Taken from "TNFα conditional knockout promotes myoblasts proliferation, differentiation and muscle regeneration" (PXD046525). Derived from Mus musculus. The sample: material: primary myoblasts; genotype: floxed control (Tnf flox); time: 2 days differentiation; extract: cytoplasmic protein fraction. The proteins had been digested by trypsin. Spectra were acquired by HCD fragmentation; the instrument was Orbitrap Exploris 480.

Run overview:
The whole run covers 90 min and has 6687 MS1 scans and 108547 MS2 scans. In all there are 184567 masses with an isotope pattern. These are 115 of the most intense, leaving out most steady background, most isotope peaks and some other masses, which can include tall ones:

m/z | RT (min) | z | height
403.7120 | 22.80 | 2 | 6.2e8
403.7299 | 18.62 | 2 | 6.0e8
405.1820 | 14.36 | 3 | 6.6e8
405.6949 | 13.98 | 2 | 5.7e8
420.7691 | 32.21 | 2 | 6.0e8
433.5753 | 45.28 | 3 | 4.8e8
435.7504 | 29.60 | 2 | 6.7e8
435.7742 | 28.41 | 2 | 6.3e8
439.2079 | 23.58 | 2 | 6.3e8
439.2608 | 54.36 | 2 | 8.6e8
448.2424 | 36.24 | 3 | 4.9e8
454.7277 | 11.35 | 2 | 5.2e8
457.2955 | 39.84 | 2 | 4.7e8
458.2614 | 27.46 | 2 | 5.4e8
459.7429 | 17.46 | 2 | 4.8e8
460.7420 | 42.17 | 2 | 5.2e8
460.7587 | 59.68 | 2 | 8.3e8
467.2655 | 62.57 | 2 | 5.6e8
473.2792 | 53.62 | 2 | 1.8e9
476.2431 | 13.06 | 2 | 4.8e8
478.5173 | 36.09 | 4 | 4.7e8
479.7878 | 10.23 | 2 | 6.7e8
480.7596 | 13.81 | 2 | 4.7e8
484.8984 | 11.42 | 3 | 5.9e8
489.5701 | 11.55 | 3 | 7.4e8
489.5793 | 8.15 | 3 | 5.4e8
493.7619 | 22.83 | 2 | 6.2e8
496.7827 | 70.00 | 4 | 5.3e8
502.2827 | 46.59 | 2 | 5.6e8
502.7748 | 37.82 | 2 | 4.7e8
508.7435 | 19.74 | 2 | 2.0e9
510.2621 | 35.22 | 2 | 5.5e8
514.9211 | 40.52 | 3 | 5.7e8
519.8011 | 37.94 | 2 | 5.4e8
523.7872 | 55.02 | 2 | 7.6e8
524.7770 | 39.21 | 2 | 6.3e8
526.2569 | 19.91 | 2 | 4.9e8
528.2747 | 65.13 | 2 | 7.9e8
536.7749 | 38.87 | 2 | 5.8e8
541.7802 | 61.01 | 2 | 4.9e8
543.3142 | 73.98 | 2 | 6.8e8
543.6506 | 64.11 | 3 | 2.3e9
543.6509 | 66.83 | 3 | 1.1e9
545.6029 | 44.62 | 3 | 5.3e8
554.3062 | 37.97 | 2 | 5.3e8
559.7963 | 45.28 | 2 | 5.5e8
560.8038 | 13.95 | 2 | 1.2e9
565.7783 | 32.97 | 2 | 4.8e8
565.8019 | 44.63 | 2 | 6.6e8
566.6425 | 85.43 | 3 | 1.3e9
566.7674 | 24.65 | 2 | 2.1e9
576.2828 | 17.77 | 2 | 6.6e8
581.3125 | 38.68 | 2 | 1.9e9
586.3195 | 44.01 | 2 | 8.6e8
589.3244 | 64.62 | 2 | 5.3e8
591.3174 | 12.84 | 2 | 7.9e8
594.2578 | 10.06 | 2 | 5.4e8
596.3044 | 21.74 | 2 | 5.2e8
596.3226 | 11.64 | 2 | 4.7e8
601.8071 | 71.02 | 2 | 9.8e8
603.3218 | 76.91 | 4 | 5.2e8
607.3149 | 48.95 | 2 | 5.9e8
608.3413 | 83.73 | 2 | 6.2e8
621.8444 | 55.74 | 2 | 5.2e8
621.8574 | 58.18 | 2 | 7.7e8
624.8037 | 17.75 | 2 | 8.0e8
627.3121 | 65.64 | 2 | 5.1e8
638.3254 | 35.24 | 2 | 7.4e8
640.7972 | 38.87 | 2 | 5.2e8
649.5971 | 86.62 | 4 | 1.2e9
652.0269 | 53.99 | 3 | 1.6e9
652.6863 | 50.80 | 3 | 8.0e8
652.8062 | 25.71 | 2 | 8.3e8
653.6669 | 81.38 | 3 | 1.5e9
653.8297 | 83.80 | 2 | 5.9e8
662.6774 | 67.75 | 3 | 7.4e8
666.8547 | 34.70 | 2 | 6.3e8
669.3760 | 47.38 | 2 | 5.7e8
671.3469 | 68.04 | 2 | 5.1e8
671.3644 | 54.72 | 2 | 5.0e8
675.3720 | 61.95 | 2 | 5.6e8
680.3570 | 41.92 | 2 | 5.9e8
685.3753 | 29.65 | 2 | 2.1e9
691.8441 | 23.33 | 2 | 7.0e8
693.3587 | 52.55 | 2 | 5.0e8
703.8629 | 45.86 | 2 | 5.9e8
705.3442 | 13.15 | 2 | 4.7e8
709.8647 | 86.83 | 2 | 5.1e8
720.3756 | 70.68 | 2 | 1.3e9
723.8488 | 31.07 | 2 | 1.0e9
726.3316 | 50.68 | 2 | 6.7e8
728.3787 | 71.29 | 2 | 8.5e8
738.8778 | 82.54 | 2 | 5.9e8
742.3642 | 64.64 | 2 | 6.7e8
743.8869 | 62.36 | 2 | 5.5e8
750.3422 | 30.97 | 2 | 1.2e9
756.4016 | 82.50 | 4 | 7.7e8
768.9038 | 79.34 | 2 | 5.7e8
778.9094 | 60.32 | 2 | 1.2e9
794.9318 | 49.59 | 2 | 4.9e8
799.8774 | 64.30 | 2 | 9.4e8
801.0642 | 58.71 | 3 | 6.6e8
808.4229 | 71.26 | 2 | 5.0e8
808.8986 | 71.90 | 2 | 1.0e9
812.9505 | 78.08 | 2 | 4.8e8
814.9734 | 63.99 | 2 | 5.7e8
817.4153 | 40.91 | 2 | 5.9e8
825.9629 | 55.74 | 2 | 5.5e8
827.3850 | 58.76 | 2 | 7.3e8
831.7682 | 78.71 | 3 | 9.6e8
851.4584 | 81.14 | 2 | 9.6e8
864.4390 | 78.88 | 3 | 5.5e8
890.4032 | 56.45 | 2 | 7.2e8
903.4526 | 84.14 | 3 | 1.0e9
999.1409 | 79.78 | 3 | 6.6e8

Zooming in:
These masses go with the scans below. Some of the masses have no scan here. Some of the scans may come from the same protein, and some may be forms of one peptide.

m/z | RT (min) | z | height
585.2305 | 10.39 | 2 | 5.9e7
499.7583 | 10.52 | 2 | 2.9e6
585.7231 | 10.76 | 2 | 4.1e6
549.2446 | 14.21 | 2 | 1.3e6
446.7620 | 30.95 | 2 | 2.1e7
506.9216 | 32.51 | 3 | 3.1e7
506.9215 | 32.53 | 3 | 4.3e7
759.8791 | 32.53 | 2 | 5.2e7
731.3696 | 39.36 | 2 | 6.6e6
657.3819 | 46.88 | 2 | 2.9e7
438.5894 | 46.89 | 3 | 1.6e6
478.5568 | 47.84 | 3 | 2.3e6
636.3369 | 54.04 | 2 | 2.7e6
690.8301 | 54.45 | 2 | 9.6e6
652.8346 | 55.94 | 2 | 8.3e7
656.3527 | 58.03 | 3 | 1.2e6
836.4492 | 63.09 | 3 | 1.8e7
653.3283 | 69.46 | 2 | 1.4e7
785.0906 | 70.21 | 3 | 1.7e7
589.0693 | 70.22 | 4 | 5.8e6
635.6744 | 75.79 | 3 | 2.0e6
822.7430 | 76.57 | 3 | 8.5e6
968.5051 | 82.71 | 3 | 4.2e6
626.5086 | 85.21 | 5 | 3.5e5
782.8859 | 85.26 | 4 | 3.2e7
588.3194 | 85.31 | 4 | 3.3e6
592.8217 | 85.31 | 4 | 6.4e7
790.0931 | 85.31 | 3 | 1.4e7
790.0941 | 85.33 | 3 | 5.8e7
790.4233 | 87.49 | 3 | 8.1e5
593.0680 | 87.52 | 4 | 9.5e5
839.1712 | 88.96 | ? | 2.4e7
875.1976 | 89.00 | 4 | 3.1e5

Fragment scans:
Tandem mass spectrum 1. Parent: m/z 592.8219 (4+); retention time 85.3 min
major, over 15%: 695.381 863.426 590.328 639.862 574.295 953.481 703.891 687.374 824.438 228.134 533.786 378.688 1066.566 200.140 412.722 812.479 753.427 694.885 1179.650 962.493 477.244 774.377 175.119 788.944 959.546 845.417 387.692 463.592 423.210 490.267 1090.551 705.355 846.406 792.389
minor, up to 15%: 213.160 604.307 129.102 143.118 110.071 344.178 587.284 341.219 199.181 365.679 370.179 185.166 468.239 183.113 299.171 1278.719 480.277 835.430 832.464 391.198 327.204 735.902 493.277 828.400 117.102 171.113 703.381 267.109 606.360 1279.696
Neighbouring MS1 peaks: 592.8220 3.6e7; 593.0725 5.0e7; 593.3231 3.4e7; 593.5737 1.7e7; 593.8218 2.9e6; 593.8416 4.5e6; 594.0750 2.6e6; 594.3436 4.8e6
Sequence: KFDVNTSAVQVLIEHIGNLDR (99%)
From: Clathrin heavy chain 1 (Cltc, Q68FD5)
Ion assignments:
110.071,immonium H
143.118,internal AV-CO
171.113,internal AV
175.119,y1+
185.166,internal VL-CO
200.140,internal VQ-CO
213.160,internal VL
228.134,internal VQ
267.109,internal EH
299.171,internal AVQ
327.204,internal VQV
341.219,internal QVL
344.178,b6-H2O++
387.692,b7-H2O++
391.198,b3+
412.722,y7++
423.210,b8-H2O++
468.239,y8-H2O++
477.244,y8++
490.267,b4+
493.277,internal LIEH
533.786,y9++
574.295,y5+
587.284,b5-NH3+
590.328,y10++
604.307,b5+
639.862,y11++
687.374,y6+
694.885,y12-H2O++
695.381,y12-NH3++
703.891,y12++
705.355,b6+
753.427,y13++
774.377,b7-H2O+
788.944,y14++
792.389,b7+
824.438,y7+
832.464,y15++
835.430,a8+
845.417,b8-H2O+
846.406,b8-NH3+
863.426,b8+
953.481,y8+
962.493,b9+
1066.566,y9+
1090.551,b10+
1179.650,y10+
1278.719,y11+

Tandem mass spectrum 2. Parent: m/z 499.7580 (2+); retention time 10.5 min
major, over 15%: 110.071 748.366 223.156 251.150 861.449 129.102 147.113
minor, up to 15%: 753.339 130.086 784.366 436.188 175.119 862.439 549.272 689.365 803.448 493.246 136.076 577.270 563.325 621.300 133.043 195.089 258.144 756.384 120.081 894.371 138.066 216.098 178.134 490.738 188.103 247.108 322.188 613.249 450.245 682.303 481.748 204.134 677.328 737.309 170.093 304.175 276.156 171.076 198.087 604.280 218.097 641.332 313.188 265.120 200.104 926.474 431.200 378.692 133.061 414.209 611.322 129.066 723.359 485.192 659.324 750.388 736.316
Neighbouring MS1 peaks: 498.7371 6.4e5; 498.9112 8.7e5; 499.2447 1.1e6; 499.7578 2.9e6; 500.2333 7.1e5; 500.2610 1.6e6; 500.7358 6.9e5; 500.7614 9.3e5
Sequence: HIAQLC[+57.0215]EK (99%)
From: Clathrin heavy chain 1 (Cltc, Q68FD5)
Ion assignments:
110.071,immonium H
129.102,y1-H2O+
130.086,y1-NH3+
133.043,immonium C(cam)
147.113,y1+
200.104,internal AQ
223.156,a2+
251.150,b2+
258.144,y2-H2O+
276.156,y2+
304.175,b3-H2O+
313.188,internal IAQ
322.188,b3+
436.188,y3+
450.245,b4+
549.272,y4+
563.325,b5+
659.324,y5-H2O+
677.328,y5+
723.359,b6+
748.366,y6+
861.449,y7+

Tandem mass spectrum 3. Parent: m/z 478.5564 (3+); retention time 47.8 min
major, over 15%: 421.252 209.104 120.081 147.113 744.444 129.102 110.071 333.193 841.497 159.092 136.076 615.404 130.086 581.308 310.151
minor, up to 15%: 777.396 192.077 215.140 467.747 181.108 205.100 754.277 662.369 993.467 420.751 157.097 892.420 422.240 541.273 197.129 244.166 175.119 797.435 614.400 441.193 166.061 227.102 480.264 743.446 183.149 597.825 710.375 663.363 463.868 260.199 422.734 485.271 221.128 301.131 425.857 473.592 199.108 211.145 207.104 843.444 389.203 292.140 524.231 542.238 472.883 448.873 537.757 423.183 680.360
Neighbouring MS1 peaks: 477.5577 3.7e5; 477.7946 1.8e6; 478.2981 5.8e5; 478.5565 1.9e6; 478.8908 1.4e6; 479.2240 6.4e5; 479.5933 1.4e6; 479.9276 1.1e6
Sequence: AHTMTDD[-18.0106]VTFWK (75%); else AHTMTD[-18.0106]DVTFWK (10%)
These differ only in where the modification sits.
From: Clathrin heavy chain 1 (Cltc, Q68FD5)
Ion assignments (top candidate):
110.071,immonium H
120.081,immonium F
129.102,y1-H2O+
130.086,y1-NH3+
147.113,y1+
159.092,immonium W
181.108,a2+
209.104,b2+
292.140,b3-H2O+
310.151,b3+
333.193,y2+
389.203,y6++
423.183,b4-H2O+
441.193,b4+
472.883,prec-NH3+++
480.264,y3+
524.231,b5-H2O+
542.238,b5+
581.308,y4+
662.369,y5-H2O+
754.277,b7+
777.396,y6+
892.420,y7+
993.467,y8+

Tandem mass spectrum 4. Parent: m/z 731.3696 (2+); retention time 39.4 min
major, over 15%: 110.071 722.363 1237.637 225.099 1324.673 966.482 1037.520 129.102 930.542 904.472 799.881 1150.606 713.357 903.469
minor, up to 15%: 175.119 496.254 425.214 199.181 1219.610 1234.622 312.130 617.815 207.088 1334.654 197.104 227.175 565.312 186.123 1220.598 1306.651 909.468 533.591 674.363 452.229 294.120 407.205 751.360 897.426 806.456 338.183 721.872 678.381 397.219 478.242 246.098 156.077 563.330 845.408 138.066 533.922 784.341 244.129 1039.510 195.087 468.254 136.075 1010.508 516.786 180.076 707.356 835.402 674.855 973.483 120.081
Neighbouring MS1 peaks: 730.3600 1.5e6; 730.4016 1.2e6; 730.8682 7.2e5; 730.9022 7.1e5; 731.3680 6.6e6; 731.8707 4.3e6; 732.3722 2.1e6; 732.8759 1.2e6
Sequence: HSSLAGCQIINYR (99%)
From: Clathrin heavy chain 1 (Cltc, Q68FD5)
Ion assignments:
110.071,immonium H
136.075,immonium Y
175.119,y1+
197.104,a2+
199.181,internal II-CO
207.088,b2-H2O+
225.099,b2+
227.175,internal II
294.120,b3-H2O+
312.130,b3+
338.183,y2+
397.219,a4+
407.205,b4-H2O+
425.214,b4+
452.229,y3+
468.254,a5+
478.242,b5-H2O+
496.254,b5+
565.312,y4+
722.363,prec-H2O++
784.341,b8+
806.456,y6+
897.426,b9+
909.468,y7+
966.482,y8+
1010.508,b10+
1037.520,y9+
1150.606,y10+
1220.598,y11-NH3+
1237.637,y11+
1306.651,y12-H2O+
1324.673,y12+

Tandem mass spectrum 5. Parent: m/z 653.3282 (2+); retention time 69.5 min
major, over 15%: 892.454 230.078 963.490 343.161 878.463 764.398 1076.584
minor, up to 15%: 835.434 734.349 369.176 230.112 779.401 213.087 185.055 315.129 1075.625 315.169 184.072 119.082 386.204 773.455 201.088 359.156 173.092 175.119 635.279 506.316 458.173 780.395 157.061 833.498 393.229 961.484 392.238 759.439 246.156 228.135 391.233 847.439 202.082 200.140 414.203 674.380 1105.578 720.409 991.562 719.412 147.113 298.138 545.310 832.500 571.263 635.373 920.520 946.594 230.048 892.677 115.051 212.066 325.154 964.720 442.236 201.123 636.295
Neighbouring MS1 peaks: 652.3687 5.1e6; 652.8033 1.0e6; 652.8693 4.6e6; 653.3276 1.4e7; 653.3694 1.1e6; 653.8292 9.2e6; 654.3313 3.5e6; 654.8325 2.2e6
Sequence: NN[+0.9840]LAGAEELFAR (60%); else N[+0.9840]NLAGAEELFAR (35%)
These differ only in where the modification sits.
From: Clathrin heavy chain 1 (Cltc, Q68FD5)
Ion assignments (top candidate):
173.092,internal AE-CO
175.119,y1+
201.088,internal AE
202.082,a2+
212.066,b2-H2O+
230.078,b2+
246.156,y2+
315.169,a3+
325.154,b3-H2O+
343.161,b3+
386.204,a4+
393.229,y3+
414.203,b4+
506.316,y4+
764.398,y6+
835.434,y7+
892.454,y8+
963.490,y9+
1076.584,y10+

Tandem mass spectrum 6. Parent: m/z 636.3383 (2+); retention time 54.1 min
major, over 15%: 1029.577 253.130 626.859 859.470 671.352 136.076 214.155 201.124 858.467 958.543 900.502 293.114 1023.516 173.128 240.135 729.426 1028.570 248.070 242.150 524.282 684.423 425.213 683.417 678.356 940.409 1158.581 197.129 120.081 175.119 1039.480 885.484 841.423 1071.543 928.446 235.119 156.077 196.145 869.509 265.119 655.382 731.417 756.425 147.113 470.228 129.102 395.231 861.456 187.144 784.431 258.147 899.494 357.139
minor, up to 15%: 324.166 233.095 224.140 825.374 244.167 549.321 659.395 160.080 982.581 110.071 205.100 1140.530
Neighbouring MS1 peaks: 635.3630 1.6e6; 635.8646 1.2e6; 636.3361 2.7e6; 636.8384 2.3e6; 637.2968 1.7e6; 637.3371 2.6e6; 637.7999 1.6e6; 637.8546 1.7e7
Sequence: ISGETIFVTAPH (99%)
From: Clathrin heavy chain 1 (Cltc, Q68FD5)
Ion assignments:
110.071,immonium H
120.081,immonium F
156.077,y1+
173.128,a2+
201.124,b2+
235.119,y2-H2O+
240.135,b3-H2O+
253.130,y2+
258.147,b3+
324.166,y3+
425.213,y4+
470.228,b5-H2O+
524.282,y5+
671.352,y6+
784.431,y7+
885.484,y8+
1071.543,y10+
1158.581,y11+

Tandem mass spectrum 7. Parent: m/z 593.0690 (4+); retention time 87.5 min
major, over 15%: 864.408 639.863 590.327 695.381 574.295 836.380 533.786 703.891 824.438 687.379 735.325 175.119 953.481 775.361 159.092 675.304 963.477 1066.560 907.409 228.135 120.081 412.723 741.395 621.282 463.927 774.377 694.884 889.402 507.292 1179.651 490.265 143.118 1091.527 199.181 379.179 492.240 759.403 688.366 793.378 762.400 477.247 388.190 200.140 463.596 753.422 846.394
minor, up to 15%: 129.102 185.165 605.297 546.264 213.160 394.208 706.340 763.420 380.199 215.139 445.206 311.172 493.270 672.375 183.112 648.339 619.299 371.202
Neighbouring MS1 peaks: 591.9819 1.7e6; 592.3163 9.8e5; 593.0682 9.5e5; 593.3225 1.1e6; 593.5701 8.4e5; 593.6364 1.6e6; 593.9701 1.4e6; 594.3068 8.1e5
Relative to scan 1, the neutral mass is about 0.99 Da heavier. Shared peaks include scan 1's y8++, y9+, y9++, y10+, y10++, y11++, y12++ and y13++. Shifted by that mass: scan 1's b5+ to 605.297, b6+ to 706.340, b7+ to 793.378, b8+ to 864.408, b9+ to 963.477.
Sequence: KFDVN[+0.9840]TSAVQVLIEHIGNLDR (98%)
From: Clathrin heavy chain 1 (Cltc, Q68FD5)
Ion assignments:
120.081,immonium F
175.119,y1+
185.165,internal VL-CO
200.140,internal VQ-CO
213.160,internal VL
228.135,internal VQ
412.723,y7++
477.247,y8++
490.265,b4+
533.786,y9++
574.295,y5+
590.327,y10++
605.297,b5+
639.863,y11++
687.379,y6+
694.884,y12-H2O++
695.381,y12-NH3++
703.891,y12++
706.340,b6+
753.422,y13++
775.361,b7-H2O+
793.378,b7+
824.438,y7+
846.394,b8-H2O+
864.408,b8+
953.481,y8+
963.477,b9+
1066.560,y9+
1091.527,b10+
1179.651,y10+

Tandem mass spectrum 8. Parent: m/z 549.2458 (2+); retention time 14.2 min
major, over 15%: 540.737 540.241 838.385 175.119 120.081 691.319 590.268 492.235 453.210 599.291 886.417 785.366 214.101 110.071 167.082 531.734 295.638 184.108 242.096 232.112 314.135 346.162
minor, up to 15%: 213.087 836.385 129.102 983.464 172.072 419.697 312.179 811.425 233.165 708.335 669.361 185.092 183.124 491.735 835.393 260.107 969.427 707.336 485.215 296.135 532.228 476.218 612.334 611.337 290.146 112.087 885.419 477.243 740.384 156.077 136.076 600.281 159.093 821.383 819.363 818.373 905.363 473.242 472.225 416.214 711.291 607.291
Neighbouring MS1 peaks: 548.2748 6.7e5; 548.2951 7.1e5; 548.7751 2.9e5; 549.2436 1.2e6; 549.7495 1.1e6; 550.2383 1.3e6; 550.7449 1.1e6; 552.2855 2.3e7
Sequence: QMFTHYDR (99%)
From: Clathrin heavy chain 1 (Cltc, Q68FD5)
Ion assignments:
110.071,immonium H
112.087,immonium R-NH3
120.081,immonium F
136.076,immonium Y
175.119,y1+
232.112,a2+
242.096,b2-H2O+
260.107,b2+
290.146,y2+
295.638,y4++
346.162,y5++
419.697,y6++
453.210,y3+
485.215,y7++
540.241,prec-H2O++
540.737,prec-NH3++
590.268,y4+
691.319,y5+
838.385,y6+
905.363,b7-H2O+
969.427,y7+

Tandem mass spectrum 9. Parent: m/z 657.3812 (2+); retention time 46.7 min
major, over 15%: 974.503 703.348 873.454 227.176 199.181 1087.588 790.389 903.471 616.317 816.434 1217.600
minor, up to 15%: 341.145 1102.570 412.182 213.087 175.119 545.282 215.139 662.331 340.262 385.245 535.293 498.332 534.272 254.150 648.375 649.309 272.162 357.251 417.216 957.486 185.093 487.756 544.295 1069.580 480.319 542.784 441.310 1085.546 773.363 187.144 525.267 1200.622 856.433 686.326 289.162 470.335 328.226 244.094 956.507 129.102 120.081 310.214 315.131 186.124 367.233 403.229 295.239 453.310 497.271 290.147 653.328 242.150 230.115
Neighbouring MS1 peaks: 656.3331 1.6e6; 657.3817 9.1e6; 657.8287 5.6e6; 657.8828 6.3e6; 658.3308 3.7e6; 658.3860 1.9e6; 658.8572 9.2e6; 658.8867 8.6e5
Sequence: LLLTGISAQQNR (99%)
From: Clathrin heavy chain 1 (Cltc, Q68FD5)
Ion assignments:
175.119,y1+
187.144,internal LT-CO
199.181,a2+
215.139,internal LT
227.176,b2+
254.150,internal LTG-H2O
272.162,internal LTG
289.162,y2+
310.214,internal LLT-H2O
328.226,internal LLT
340.262,b3+
385.245,internal LLTG
417.216,y3+
441.310,b4+
470.335,a5+
480.319,b5-H2O+
487.756,y9++
498.332,b5+
535.293,y10-H2O++
544.295,y10++
545.282,y4+
616.317,y5+
648.375,prec-H2O++
686.326,y6-NH3+
703.348,y6+
816.434,y7+
856.433,y8-NH3+
873.454,y8+
957.486,y9-NH3+
974.503,y9+
1069.580,y10-H2O+
1087.588,y10+

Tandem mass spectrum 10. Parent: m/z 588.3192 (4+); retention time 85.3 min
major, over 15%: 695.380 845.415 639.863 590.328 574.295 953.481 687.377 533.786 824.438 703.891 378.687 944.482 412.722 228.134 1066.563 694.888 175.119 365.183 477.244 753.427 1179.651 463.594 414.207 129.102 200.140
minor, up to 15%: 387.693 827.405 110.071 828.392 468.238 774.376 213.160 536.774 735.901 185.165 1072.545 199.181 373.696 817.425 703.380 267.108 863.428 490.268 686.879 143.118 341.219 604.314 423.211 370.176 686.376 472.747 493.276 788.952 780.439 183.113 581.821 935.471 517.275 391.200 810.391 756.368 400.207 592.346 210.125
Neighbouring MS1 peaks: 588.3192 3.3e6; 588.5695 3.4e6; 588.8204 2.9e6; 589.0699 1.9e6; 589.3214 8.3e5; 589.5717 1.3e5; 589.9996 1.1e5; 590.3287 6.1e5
Relative to scan 1, this peptide measures about 18.01 Da lighter. Recurring here: scan 1's y9+, y9++, y10+, y10++, y11++, y12++, y13++ and y14++. Shifted by that mass: that scan's b7+ to 774.376, b8+ to 845.415, b9+ to 944.482, b10+ to 1072.545.
Sequence: KFDVNT[-18.0106]SAVQVLIEHIGNLDR (55%); else KFDVNTS[-18.0106]AVQVLIEHIGNLDR (30%)
These differ only in where the modification sits.
From: Clathrin heavy chain 1 (Cltc, Q68FD5)
Ion assignments (top candidate):
110.071,immonium H
175.119,y1+
185.165,internal VL-CO
200.140,internal VQ-CO
213.160,internal VL
228.134,internal VQ
267.108,internal EH
341.219,internal QVL
378.687,b7-H2O++
387.693,b7++
391.200,b3+
412.722,y7++
414.207,b8-H2O++
423.211,b8++
468.238,y8-H2O++
472.747,b9++
477.244,y8++
490.268,b4+
493.276,internal LIEH
517.275,y4+
533.786,y9++
536.774,b10++
574.295,y5+
581.821,y10-NH3++
590.328,y10++
604.314,b5+
639.863,y11++
687.377,y6+
694.888,y12-H2O++
695.380,y12-NH3++
703.891,y12++
753.427,y13++
756.368,b7-H2O+
774.376,b7+
780.439,y14-NH3++
788.952,y14++
817.425,a8+
824.438,y7+
827.405,b8-H2O+
828.392,b8-NH3+
845.415,b8+
935.471,y8-H2O+
944.482,b9+
953.481,y8+
1066.563,y9+
1072.545,b10+
1179.651,y10+

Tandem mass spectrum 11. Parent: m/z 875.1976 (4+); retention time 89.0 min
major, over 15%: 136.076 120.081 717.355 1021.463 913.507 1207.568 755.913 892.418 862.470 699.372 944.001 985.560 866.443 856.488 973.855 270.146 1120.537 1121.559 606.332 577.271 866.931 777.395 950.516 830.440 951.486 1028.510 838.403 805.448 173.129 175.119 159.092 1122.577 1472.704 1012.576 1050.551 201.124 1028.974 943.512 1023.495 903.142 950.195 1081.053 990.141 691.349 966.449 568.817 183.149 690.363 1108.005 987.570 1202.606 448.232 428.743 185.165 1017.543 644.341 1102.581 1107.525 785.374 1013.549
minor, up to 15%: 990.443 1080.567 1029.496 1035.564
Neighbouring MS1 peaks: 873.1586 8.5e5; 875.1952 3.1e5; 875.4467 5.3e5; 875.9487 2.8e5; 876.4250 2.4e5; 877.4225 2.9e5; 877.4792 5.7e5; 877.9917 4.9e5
Sequence: AVVHTHLLNPEWLVNYFGSLSVEDSLEC[+57.0215]LR (99%)
From: Clathrin heavy chain 1 (Cltc, Q68FD5)
Ion assignments:
120.081,immonium F
136.076,immonium Y
159.092,immonium W
173.129,internal SL-CO
175.119,y1+
201.124,internal SL
448.232,y3+
606.332,b11++
690.363,y5+
699.372,b12++
755.913,b13++
777.395,y6+
805.448,b14++
862.470,b15++
892.418,y7+
944.001,b16++
985.560,b9+
1017.543,b17++
1021.463,y8+
1080.567,b19-H2O++
1081.053,b19-NH3++
1120.537,y9+
1207.568,y10+

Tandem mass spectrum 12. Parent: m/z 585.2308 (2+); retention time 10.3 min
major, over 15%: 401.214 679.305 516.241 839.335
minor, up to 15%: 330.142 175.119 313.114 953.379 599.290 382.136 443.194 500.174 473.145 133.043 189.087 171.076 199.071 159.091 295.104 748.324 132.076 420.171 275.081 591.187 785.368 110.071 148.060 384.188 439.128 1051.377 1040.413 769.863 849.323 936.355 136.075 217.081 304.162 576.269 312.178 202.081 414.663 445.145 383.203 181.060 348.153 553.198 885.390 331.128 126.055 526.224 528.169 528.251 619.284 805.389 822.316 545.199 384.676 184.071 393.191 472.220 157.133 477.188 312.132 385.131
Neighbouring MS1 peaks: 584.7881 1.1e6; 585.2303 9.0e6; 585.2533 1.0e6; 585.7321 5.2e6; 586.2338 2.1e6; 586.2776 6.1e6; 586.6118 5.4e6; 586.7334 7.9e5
Sequence: ESNC[+57.0215]YDPER (99%)
From: Clathrin heavy chain 1 (Cltc, Q68FD5)
Ion assignments:
133.043,immonium C(cam)
136.075,immonium Y
175.119,y1+
184.071,internal SN-H2O
189.087,a2+
199.071,b2-H2O+
202.081,internal SN
217.081,b2+
275.081,internal NC[+57.0215]
304.162,y2+
313.114,b3-H2O+
331.128,b3+
383.203,y3-H2O+
384.188,y3-NH3+
401.214,y3+
420.171,y6++
439.128,internal C[+57.0215]YD
473.145,b4-H2O+
477.188,y7++
516.241,y4+
679.305,y5+
822.316,y6-NH3+
839.335,y6+
936.355,y7-NH3+
953.379,y7+
1040.413,y8+

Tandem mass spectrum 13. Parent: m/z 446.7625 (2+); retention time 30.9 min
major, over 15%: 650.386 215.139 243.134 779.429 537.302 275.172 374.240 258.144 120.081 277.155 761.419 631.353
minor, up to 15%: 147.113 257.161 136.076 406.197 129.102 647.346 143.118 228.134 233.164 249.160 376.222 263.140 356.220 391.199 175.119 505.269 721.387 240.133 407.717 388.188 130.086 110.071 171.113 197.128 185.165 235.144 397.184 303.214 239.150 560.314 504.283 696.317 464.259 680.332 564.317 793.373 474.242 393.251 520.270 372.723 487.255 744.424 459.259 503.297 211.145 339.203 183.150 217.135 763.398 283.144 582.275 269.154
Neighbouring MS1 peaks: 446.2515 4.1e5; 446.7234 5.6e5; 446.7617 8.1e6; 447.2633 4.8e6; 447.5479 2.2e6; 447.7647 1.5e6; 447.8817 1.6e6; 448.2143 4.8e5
Sequence: IEIYVQK (99%)
From: Clathrin heavy chain 1 (Cltc, Q68FD5)
Ion assignments:
129.102,y1-H2O+
130.086,y1-NH3+
136.076,immonium Y
147.113,y1+
215.139,a2+
228.134,internal VQ
235.144,internal YV-CO
243.134,b2+
249.160,internal IY-CO
257.161,y2-H2O+
258.144,y2-NH3+
263.140,internal YV
269.154,y4++
275.172,y2+
277.155,internal IY
356.220,b3+
374.240,y3+
376.222,internal IYV
388.188,internal EIY-H2O
391.199,internal YVQ
406.197,internal EIY
504.283,internal IYVQ
505.269,internal EIYV
537.302,y4+
650.386,y5+
761.419,y6-H2O+
779.429,y6+

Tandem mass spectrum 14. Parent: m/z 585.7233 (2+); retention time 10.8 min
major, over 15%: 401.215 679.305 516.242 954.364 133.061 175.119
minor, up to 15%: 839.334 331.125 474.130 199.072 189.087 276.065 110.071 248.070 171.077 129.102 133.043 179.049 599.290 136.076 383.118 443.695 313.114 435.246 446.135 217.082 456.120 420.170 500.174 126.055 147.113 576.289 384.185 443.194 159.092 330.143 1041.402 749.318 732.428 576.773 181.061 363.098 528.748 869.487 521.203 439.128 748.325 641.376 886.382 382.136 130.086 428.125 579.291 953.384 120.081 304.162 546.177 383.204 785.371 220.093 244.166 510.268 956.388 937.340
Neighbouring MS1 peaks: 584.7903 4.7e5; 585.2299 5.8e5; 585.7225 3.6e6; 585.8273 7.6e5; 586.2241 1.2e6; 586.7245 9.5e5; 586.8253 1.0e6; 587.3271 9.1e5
Against scan 12, this peptide measures about 0.98 Da heavier. Shared peaks include scan 12's b2+, y1+, y2+, y3+, y4+, y5+, y6+ and y6++. Shifted by that mass: that scan's y7+ to 954.364, y8+ to 1041.402.
Sequence: ESN[+0.9840]C[+57.0215]YDPER (99%)
From: Clathrin heavy chain 1 (Cltc, Q68FD5)
Ion assignments:
133.043,immonium C(cam)
136.076,immonium Y
175.119,y1+
189.087,a2+
199.072,b2-H2O+
217.082,b2+
248.070,internal N[+0.9840]C[+57.0215]-CO
276.065,internal N[+0.9840]C[+57.0215]
304.162,y2+
363.098,internal SN[+0.9840]C[+57.0215]
383.204,y3-H2O+
384.185,y3-NH3+
401.215,y3+
420.170,y6++
439.128,internal N[+0.9840]C[+57.0215]Y
474.130,b4-H2O+
516.242,y4+
521.203,y8++
679.305,y5+
839.334,y6+
937.340,y7-NH3+
954.364,y7+
1041.402,y8+

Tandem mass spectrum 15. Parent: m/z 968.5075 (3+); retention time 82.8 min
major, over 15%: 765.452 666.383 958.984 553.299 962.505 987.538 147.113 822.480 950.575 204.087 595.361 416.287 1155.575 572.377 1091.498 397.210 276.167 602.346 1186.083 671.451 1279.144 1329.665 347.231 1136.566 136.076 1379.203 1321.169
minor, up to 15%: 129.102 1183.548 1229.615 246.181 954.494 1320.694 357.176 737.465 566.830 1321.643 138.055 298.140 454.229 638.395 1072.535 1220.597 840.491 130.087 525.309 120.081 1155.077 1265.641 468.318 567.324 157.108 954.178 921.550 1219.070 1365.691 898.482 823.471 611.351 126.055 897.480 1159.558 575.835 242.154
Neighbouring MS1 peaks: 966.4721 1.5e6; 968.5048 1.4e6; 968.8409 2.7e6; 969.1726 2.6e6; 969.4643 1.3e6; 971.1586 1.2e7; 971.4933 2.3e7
Sequence: RPLIDQVVQTALSETQDPEEVSVTVK + a sodium ion in place of a proton (+21.982 Da) (site open) (85%)
From: Clathrin heavy chain 1 (Cltc, Q68FD5)
Ion assignments:
129.102,y1-H2O+
130.087,y1-NH3+
147.113,y1+
246.181,y2+
347.231,y3+
357.176,internal IDQ
525.309,b9++
566.830,b10-H2O++
567.324,b10-NH3++
575.835,b10++
595.361,b5+
602.346,b11-H2O++
611.351,b11++
666.383,internal PLIDQV
822.480,b7+
921.550,b8+
958.984,b17++
962.505,prec-H2O+++
987.538,y9+
1136.566,b20++
1155.077,y21++
1155.575,y21++ iso1
1186.083,b21++
1220.597,b22-H2O++
1229.615,b22++
1279.144,b23++
1321.169,b24-NH3++
1329.665,b24++
1365.691,y25-NH3++
1379.203,b25++

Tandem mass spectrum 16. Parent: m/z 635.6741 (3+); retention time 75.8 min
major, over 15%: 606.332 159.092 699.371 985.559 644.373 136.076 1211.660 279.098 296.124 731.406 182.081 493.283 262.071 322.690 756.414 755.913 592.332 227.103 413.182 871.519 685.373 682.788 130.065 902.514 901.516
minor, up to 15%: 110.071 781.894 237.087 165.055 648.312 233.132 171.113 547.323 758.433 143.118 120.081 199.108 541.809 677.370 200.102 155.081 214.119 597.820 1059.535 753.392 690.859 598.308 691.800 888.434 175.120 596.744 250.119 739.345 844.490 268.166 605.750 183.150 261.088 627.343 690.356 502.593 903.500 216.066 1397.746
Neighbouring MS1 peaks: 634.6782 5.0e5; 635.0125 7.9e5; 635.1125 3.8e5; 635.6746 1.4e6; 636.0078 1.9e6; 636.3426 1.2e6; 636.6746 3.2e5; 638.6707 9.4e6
Relative to scan 11, this peptide measures about 1592.76 Da lighter. The peaks in common include scan 11's b9+, b11++, b12++ and b13++.
Sequence: AVVHTHLLNPEWLVNY (95%)
From: Clathrin heavy chain 1 (Cltc, Q68FD5)
Ion assignments:
110.071,immonium H
136.076,immonium Y
143.118,a2+
159.092,immonium W
171.113,b2+
182.081,y1+
199.108,internal PE-CO
214.119,internal VN
227.103,internal PE
279.098,y2-NH3+
296.124,y2+
413.182,internal PEW
493.283,b9++
541.809,b10++
597.820,b11-NH3++
606.332,b11++
627.343,b6-H2O+
690.859,b12-NH3++
699.371,b12++
755.913,b13++
756.414,b13++ iso1
758.433,b7+
871.519,b8+
985.559,b9+
1211.660,b11+
1397.746,b12+

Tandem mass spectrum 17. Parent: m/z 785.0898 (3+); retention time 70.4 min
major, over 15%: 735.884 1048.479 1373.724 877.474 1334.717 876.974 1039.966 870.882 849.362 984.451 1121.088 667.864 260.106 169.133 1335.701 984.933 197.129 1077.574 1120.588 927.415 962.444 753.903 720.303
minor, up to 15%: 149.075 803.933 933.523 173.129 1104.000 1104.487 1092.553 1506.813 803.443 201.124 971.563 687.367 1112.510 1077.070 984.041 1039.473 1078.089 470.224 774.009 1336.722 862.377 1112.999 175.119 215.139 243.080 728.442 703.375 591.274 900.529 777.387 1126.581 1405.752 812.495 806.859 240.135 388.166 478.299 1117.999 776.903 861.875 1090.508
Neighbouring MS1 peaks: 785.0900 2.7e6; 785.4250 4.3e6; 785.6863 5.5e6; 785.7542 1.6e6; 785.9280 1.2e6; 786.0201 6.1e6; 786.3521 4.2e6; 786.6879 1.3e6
Relative to scan 6, the neutral mass is about 1081.59 Da heavier. The peaks in common include that scan's b2+. Shifted by that mass: scan 6's y2+ to 1334.717 (y13+ here), y3+ to 1405.752 (y14+ here), y4+ to 1506.813 (y15+ here).
Sequence: ISGETIFVTAPHEATAGIIGVNR (99%)
From: Clathrin heavy chain 1 (Cltc, Q68FD5)
Ion assignments:
173.129,a2+
175.119,y1+
201.124,b2+
240.135,b3-H2O+
470.224,b5-H2O+
667.864,y13++
703.375,y14++
728.442,y7+
753.903,y15++
803.443,y16++
876.974,y17++
877.474,y17++ iso1
900.529,y9+
933.523,y18++
971.563,y10+
984.041,y19++
1077.070,y21++
1077.574,y21++ iso1
1120.588,y22++
1121.088,y22++ iso1
1334.717,y13+
1405.752,y14+
1506.813,y15+
Another precursor seems to contribute: M[+15.9949]QQNIQELEEQLEEEESAR [z=3] - y5+ 591.274, y7+ 849.362, y8+ 962.444, y9+ 1090.508

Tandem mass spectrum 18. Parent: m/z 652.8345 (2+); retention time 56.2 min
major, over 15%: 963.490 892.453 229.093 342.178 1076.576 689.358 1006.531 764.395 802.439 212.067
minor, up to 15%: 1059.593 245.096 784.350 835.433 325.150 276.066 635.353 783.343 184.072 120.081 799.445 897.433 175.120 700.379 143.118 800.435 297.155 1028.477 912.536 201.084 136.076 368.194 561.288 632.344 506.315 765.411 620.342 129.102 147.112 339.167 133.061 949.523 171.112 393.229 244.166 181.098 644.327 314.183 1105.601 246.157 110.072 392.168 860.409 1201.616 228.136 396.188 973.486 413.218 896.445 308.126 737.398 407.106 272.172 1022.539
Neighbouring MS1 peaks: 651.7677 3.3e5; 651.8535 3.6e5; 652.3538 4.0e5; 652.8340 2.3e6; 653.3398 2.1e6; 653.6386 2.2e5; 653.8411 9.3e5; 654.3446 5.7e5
Sequence: NNLAGAEELFAR (99%)
From: Clathrin heavy chain 1 (Cltc, Q68FD5)
Ion assignments:
120.081,immonium F
175.120,y1+
212.067,b2-NH3+
228.136,internal NL
229.093,b2+
246.157,y2+
314.183,a3+
325.150,b3-NH3+
342.178,b3+
393.229,y3+
396.188,b4-NH3+
413.218,b4+
506.315,y4+
635.353,y5+
644.327,prec-NH3++
764.395,y6+
835.433,y7+
892.453,y8+
963.490,y9+
1076.576,y10+

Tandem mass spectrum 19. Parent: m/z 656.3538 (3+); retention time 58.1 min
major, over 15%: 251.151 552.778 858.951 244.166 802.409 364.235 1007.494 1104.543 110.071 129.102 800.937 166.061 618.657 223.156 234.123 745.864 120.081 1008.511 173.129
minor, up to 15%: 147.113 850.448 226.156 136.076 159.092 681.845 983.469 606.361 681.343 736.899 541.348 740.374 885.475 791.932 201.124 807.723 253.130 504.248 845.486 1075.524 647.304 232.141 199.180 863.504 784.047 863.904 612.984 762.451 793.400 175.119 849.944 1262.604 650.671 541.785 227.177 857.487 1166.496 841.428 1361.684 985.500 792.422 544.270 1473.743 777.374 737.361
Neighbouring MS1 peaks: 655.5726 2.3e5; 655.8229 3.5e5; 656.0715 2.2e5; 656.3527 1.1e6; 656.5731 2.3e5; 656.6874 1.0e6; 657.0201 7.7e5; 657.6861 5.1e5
Sequence: not identified

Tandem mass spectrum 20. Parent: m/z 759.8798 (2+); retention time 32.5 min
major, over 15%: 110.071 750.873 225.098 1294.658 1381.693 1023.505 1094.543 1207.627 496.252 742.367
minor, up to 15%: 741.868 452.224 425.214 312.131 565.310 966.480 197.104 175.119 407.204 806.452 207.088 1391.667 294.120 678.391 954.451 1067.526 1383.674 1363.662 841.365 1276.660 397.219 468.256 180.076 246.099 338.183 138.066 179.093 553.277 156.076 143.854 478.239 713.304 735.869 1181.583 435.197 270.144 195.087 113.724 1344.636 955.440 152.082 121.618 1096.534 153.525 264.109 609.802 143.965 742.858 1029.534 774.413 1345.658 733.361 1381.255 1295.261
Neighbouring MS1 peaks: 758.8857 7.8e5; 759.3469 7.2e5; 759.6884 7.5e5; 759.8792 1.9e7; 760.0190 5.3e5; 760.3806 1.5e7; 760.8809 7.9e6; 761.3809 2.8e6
Compared with scan 4, this peptide measures about 57.02 Da heavier. Recurring here: that scan's b3+, b4+, b5+, y1+, y2+, y3+, y4+ and y6+. Shifted by that mass: scan 4's b8+ to 841.365, b9+ to 954.451, b10+ to 1067.526, y7+ to 966.480, y8+ to 1023.505.
Sequence: HSSLAGC[+57.0215]QIINYR (99%)
From: Clathrin heavy chain 1 (Cltc, Q68FD5)
Ion assignments:
110.071,immonium H
175.119,y1+
197.104,a2+
207.088,b2-H2O+
225.098,b2+
294.120,b3-H2O+
312.131,b3+
338.183,y2+
397.219,a4+
407.204,b4-H2O+
425.214,b4+
435.197,y3-NH3+
452.224,y3+
468.256,a5+
478.239,b5-H2O+
496.252,b5+
553.277,b6+
565.310,y4+
678.391,y5+
713.304,b7+
750.873,prec-H2O++
806.452,y6+
841.365,b8+
954.451,b9+
966.480,y7+
1023.505,y8+
1067.526,b10+
1094.543,y9+
1181.583,b11+
1207.627,y10+
1294.658,y11+
1344.636,b12+
1381.693,y12+

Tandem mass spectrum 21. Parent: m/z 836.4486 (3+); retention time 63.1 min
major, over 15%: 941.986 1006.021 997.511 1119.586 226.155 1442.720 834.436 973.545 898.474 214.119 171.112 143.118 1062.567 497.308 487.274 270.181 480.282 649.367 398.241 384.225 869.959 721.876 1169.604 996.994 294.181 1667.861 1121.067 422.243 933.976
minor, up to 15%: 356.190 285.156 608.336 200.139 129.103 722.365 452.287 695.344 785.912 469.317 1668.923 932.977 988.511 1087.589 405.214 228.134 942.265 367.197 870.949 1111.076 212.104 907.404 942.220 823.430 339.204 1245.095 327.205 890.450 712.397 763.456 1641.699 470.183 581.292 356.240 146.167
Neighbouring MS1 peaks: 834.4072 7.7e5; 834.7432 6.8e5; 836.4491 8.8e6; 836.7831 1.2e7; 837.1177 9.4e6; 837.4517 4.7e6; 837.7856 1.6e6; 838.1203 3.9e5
Sequence: GLVNLQSGAPKPEENPNLNIQFK (99%)
From: AP-3 complex subunit mu-1 (Ap3m1, Q9JKC8)
Ion assignments:
129.103,y1-H2O+
143.118,a2+
171.112,b2+
200.139,internal NL-CO
212.104,internal NP
214.119,internal VN
226.155,internal PK
228.134,internal NL
270.181,b3+
294.181,y2+
327.205,internal LVN
356.190,internal NLQ
367.197,b4-NH3+
384.225,b4+
405.214,y3-NH3+
422.243,y3+
469.317,a5+
480.282,b5-NH3+
487.274,y8++
497.308,b5+
581.292,internal PKPEE
608.336,b6-NH3+
649.367,y5+
712.397,b7+
721.876,y12++
785.912,y13++
823.430,b9-NH3+
834.436,y14++
869.959,y15++
898.474,y16++
932.977,y17-H2O++
941.986,y17++
973.545,y8+
996.994,y18-H2O++
997.511,y18-NH3++
1006.021,y18++
1062.567,y19++
1087.589,y9+
1111.076,y20-NH3++
1119.586,y20++
1442.720,y12+
1667.861,y14+

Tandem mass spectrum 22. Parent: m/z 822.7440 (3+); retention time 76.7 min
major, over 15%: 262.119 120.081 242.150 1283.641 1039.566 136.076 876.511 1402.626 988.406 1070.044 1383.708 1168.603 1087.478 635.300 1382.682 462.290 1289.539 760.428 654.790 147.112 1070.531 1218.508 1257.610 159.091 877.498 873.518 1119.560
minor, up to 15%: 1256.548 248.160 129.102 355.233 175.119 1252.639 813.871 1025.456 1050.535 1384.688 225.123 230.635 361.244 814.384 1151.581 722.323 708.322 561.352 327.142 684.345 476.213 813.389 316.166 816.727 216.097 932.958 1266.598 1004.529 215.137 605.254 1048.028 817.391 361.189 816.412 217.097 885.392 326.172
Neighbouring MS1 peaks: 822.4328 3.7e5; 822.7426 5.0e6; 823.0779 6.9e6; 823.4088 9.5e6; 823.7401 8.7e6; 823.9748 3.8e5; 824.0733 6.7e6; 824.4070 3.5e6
Sequence: no confident match

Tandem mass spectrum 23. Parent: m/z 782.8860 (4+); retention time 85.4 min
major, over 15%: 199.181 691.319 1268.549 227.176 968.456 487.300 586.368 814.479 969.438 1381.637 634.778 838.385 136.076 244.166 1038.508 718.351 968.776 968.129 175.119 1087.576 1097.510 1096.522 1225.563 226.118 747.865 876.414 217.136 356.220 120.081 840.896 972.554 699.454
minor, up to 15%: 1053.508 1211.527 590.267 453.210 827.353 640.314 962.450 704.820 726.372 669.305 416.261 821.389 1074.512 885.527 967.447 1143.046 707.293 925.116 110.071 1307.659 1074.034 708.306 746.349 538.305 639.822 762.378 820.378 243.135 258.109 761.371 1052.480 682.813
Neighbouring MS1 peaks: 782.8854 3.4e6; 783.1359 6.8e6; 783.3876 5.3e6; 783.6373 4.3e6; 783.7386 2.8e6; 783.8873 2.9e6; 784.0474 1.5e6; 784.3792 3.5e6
Compared with scan 8, the neutral mass is about 2031.04 Da heavier. The peaks in common include scan 8's y1+, y3+, y4+, y5+, y6+ and y7+.
Sequence: LLEMNLMHAPQVADAILGNQMFTHYDR (99%)
From: Clathrin heavy chain 1 (Cltc, Q68FD5)
Ion assignments:
110.071,immonium H
120.081,immonium F
136.076,immonium Y
175.119,y1+
199.181,a2+
226.118,internal PQ
227.176,b2+
243.135,internal LE
258.109,internal ADA
356.220,b3+
453.210,y3+
590.267,y4+
634.778,y10++
639.822,b11++
682.813,y11-NH3++
691.319,y5+
747.865,y12++
820.378,y6-H2O+
838.385,y6+
840.896,y14++
876.414,y15++
925.116,y24+++
968.129,y25+++
968.456,y25+++ iso1
969.438,y7+
1038.508,y18++
1074.034,y19++
1211.527,y9+
1268.549,y10+
1381.637,y11+

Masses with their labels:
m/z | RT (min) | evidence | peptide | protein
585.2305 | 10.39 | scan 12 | ESNC[+57.0215]YDPER | Cltc
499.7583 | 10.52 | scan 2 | HIAQLC[+57.0215]EK | Cltc
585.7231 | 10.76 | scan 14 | ESN[+0.9840]C[+57.0215]YDPER | Cltc
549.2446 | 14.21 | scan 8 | QMFTHYDR | Cltc
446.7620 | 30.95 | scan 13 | IEIYVQK | Cltc
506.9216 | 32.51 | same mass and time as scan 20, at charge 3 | HSSLAGC[+57.0215]QIINYR | Cltc
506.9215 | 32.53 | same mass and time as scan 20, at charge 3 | HSSLAGC[+57.0215]QIINYR | Cltc
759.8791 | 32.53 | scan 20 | HSSLAGC[+57.0215]QIINYR | Cltc
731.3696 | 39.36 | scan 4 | HSSLAGCQIINYR | Cltc
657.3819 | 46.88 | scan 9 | LLLTGISAQQNR | Cltc
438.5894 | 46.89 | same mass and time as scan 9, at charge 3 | LLLTGISAQQNR | Cltc
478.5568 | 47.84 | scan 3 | AHTMTDD[-18.0106]VTFWK (site uncertain) | Cltc
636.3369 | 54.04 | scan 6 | ISGETIFVTAPH | Cltc
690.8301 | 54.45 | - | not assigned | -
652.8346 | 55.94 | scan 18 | NNLAGAEELFAR | Cltc
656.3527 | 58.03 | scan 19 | not assigned | -
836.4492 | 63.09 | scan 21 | GLVNLQSGAPKPEENPNLNIQFK | Ap3m1
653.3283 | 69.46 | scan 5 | NN[+0.9840]LAGAEELFAR (site uncertain) | Cltc
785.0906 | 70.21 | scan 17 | ISGETIFVTAPHEATAGIIGVNR | Cltc
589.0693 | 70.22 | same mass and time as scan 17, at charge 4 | ISGETIFVTAPHEATAGIIGVNR | Cltc
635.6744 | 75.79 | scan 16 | AVVHTHLLNPEWLVNY | Cltc
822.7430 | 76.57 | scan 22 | not assigned | -
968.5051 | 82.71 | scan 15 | RPLIDQVVQTALSETQDPEEVSVTVK with a sodium ion in place of a proton (+21.982 Da) (unlocalised) | Cltc
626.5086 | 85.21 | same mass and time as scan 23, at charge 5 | LLEMNLMHAPQVADAILGNQMFTHYDR | Cltc
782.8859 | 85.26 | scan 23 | LLEMNLMHAPQVADAILGNQMFTHYDR | Cltc
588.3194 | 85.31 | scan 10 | KFDVNT[-18.0106]SAVQVLIEHIGNLDR (site uncertain) | Cltc
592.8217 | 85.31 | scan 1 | KFDVNTSAVQVLIEHIGNLDR | Cltc
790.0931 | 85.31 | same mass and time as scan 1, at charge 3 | KFDVNTSAVQVLIEHIGNLDR | Cltc
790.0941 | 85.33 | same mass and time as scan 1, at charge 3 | KFDVNTSAVQVLIEHIGNLDR | Cltc
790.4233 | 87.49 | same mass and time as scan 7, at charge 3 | KFDVN[+0.9840]TSAVQVLIEHIGNLDR | Cltc
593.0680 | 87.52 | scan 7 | KFDVN[+0.9840]TSAVQVLIEHIGNLDR | Cltc
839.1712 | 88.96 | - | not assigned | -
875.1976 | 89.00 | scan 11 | AVVHTHLLNPEWLVNYFGSLSVEDSLEC[+57.0215]LR | Cltc

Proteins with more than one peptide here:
- Scans 1, 2, 3, 4, 5, 6, 7, 8, 9, 10, 11, 12, 13, 14, 15, 16, 17, 18, 20 and 23: 15 peptides of Clathrin heavy chain 1 (Cltc, Q68FD5). These scans cover residues 101-112, 145-157, 165-176, 298-320, 355-366, 584-610, 612-619, 639-668, 750-758, 800-806, 968-993 and 1074-1094 of its 1675 residues.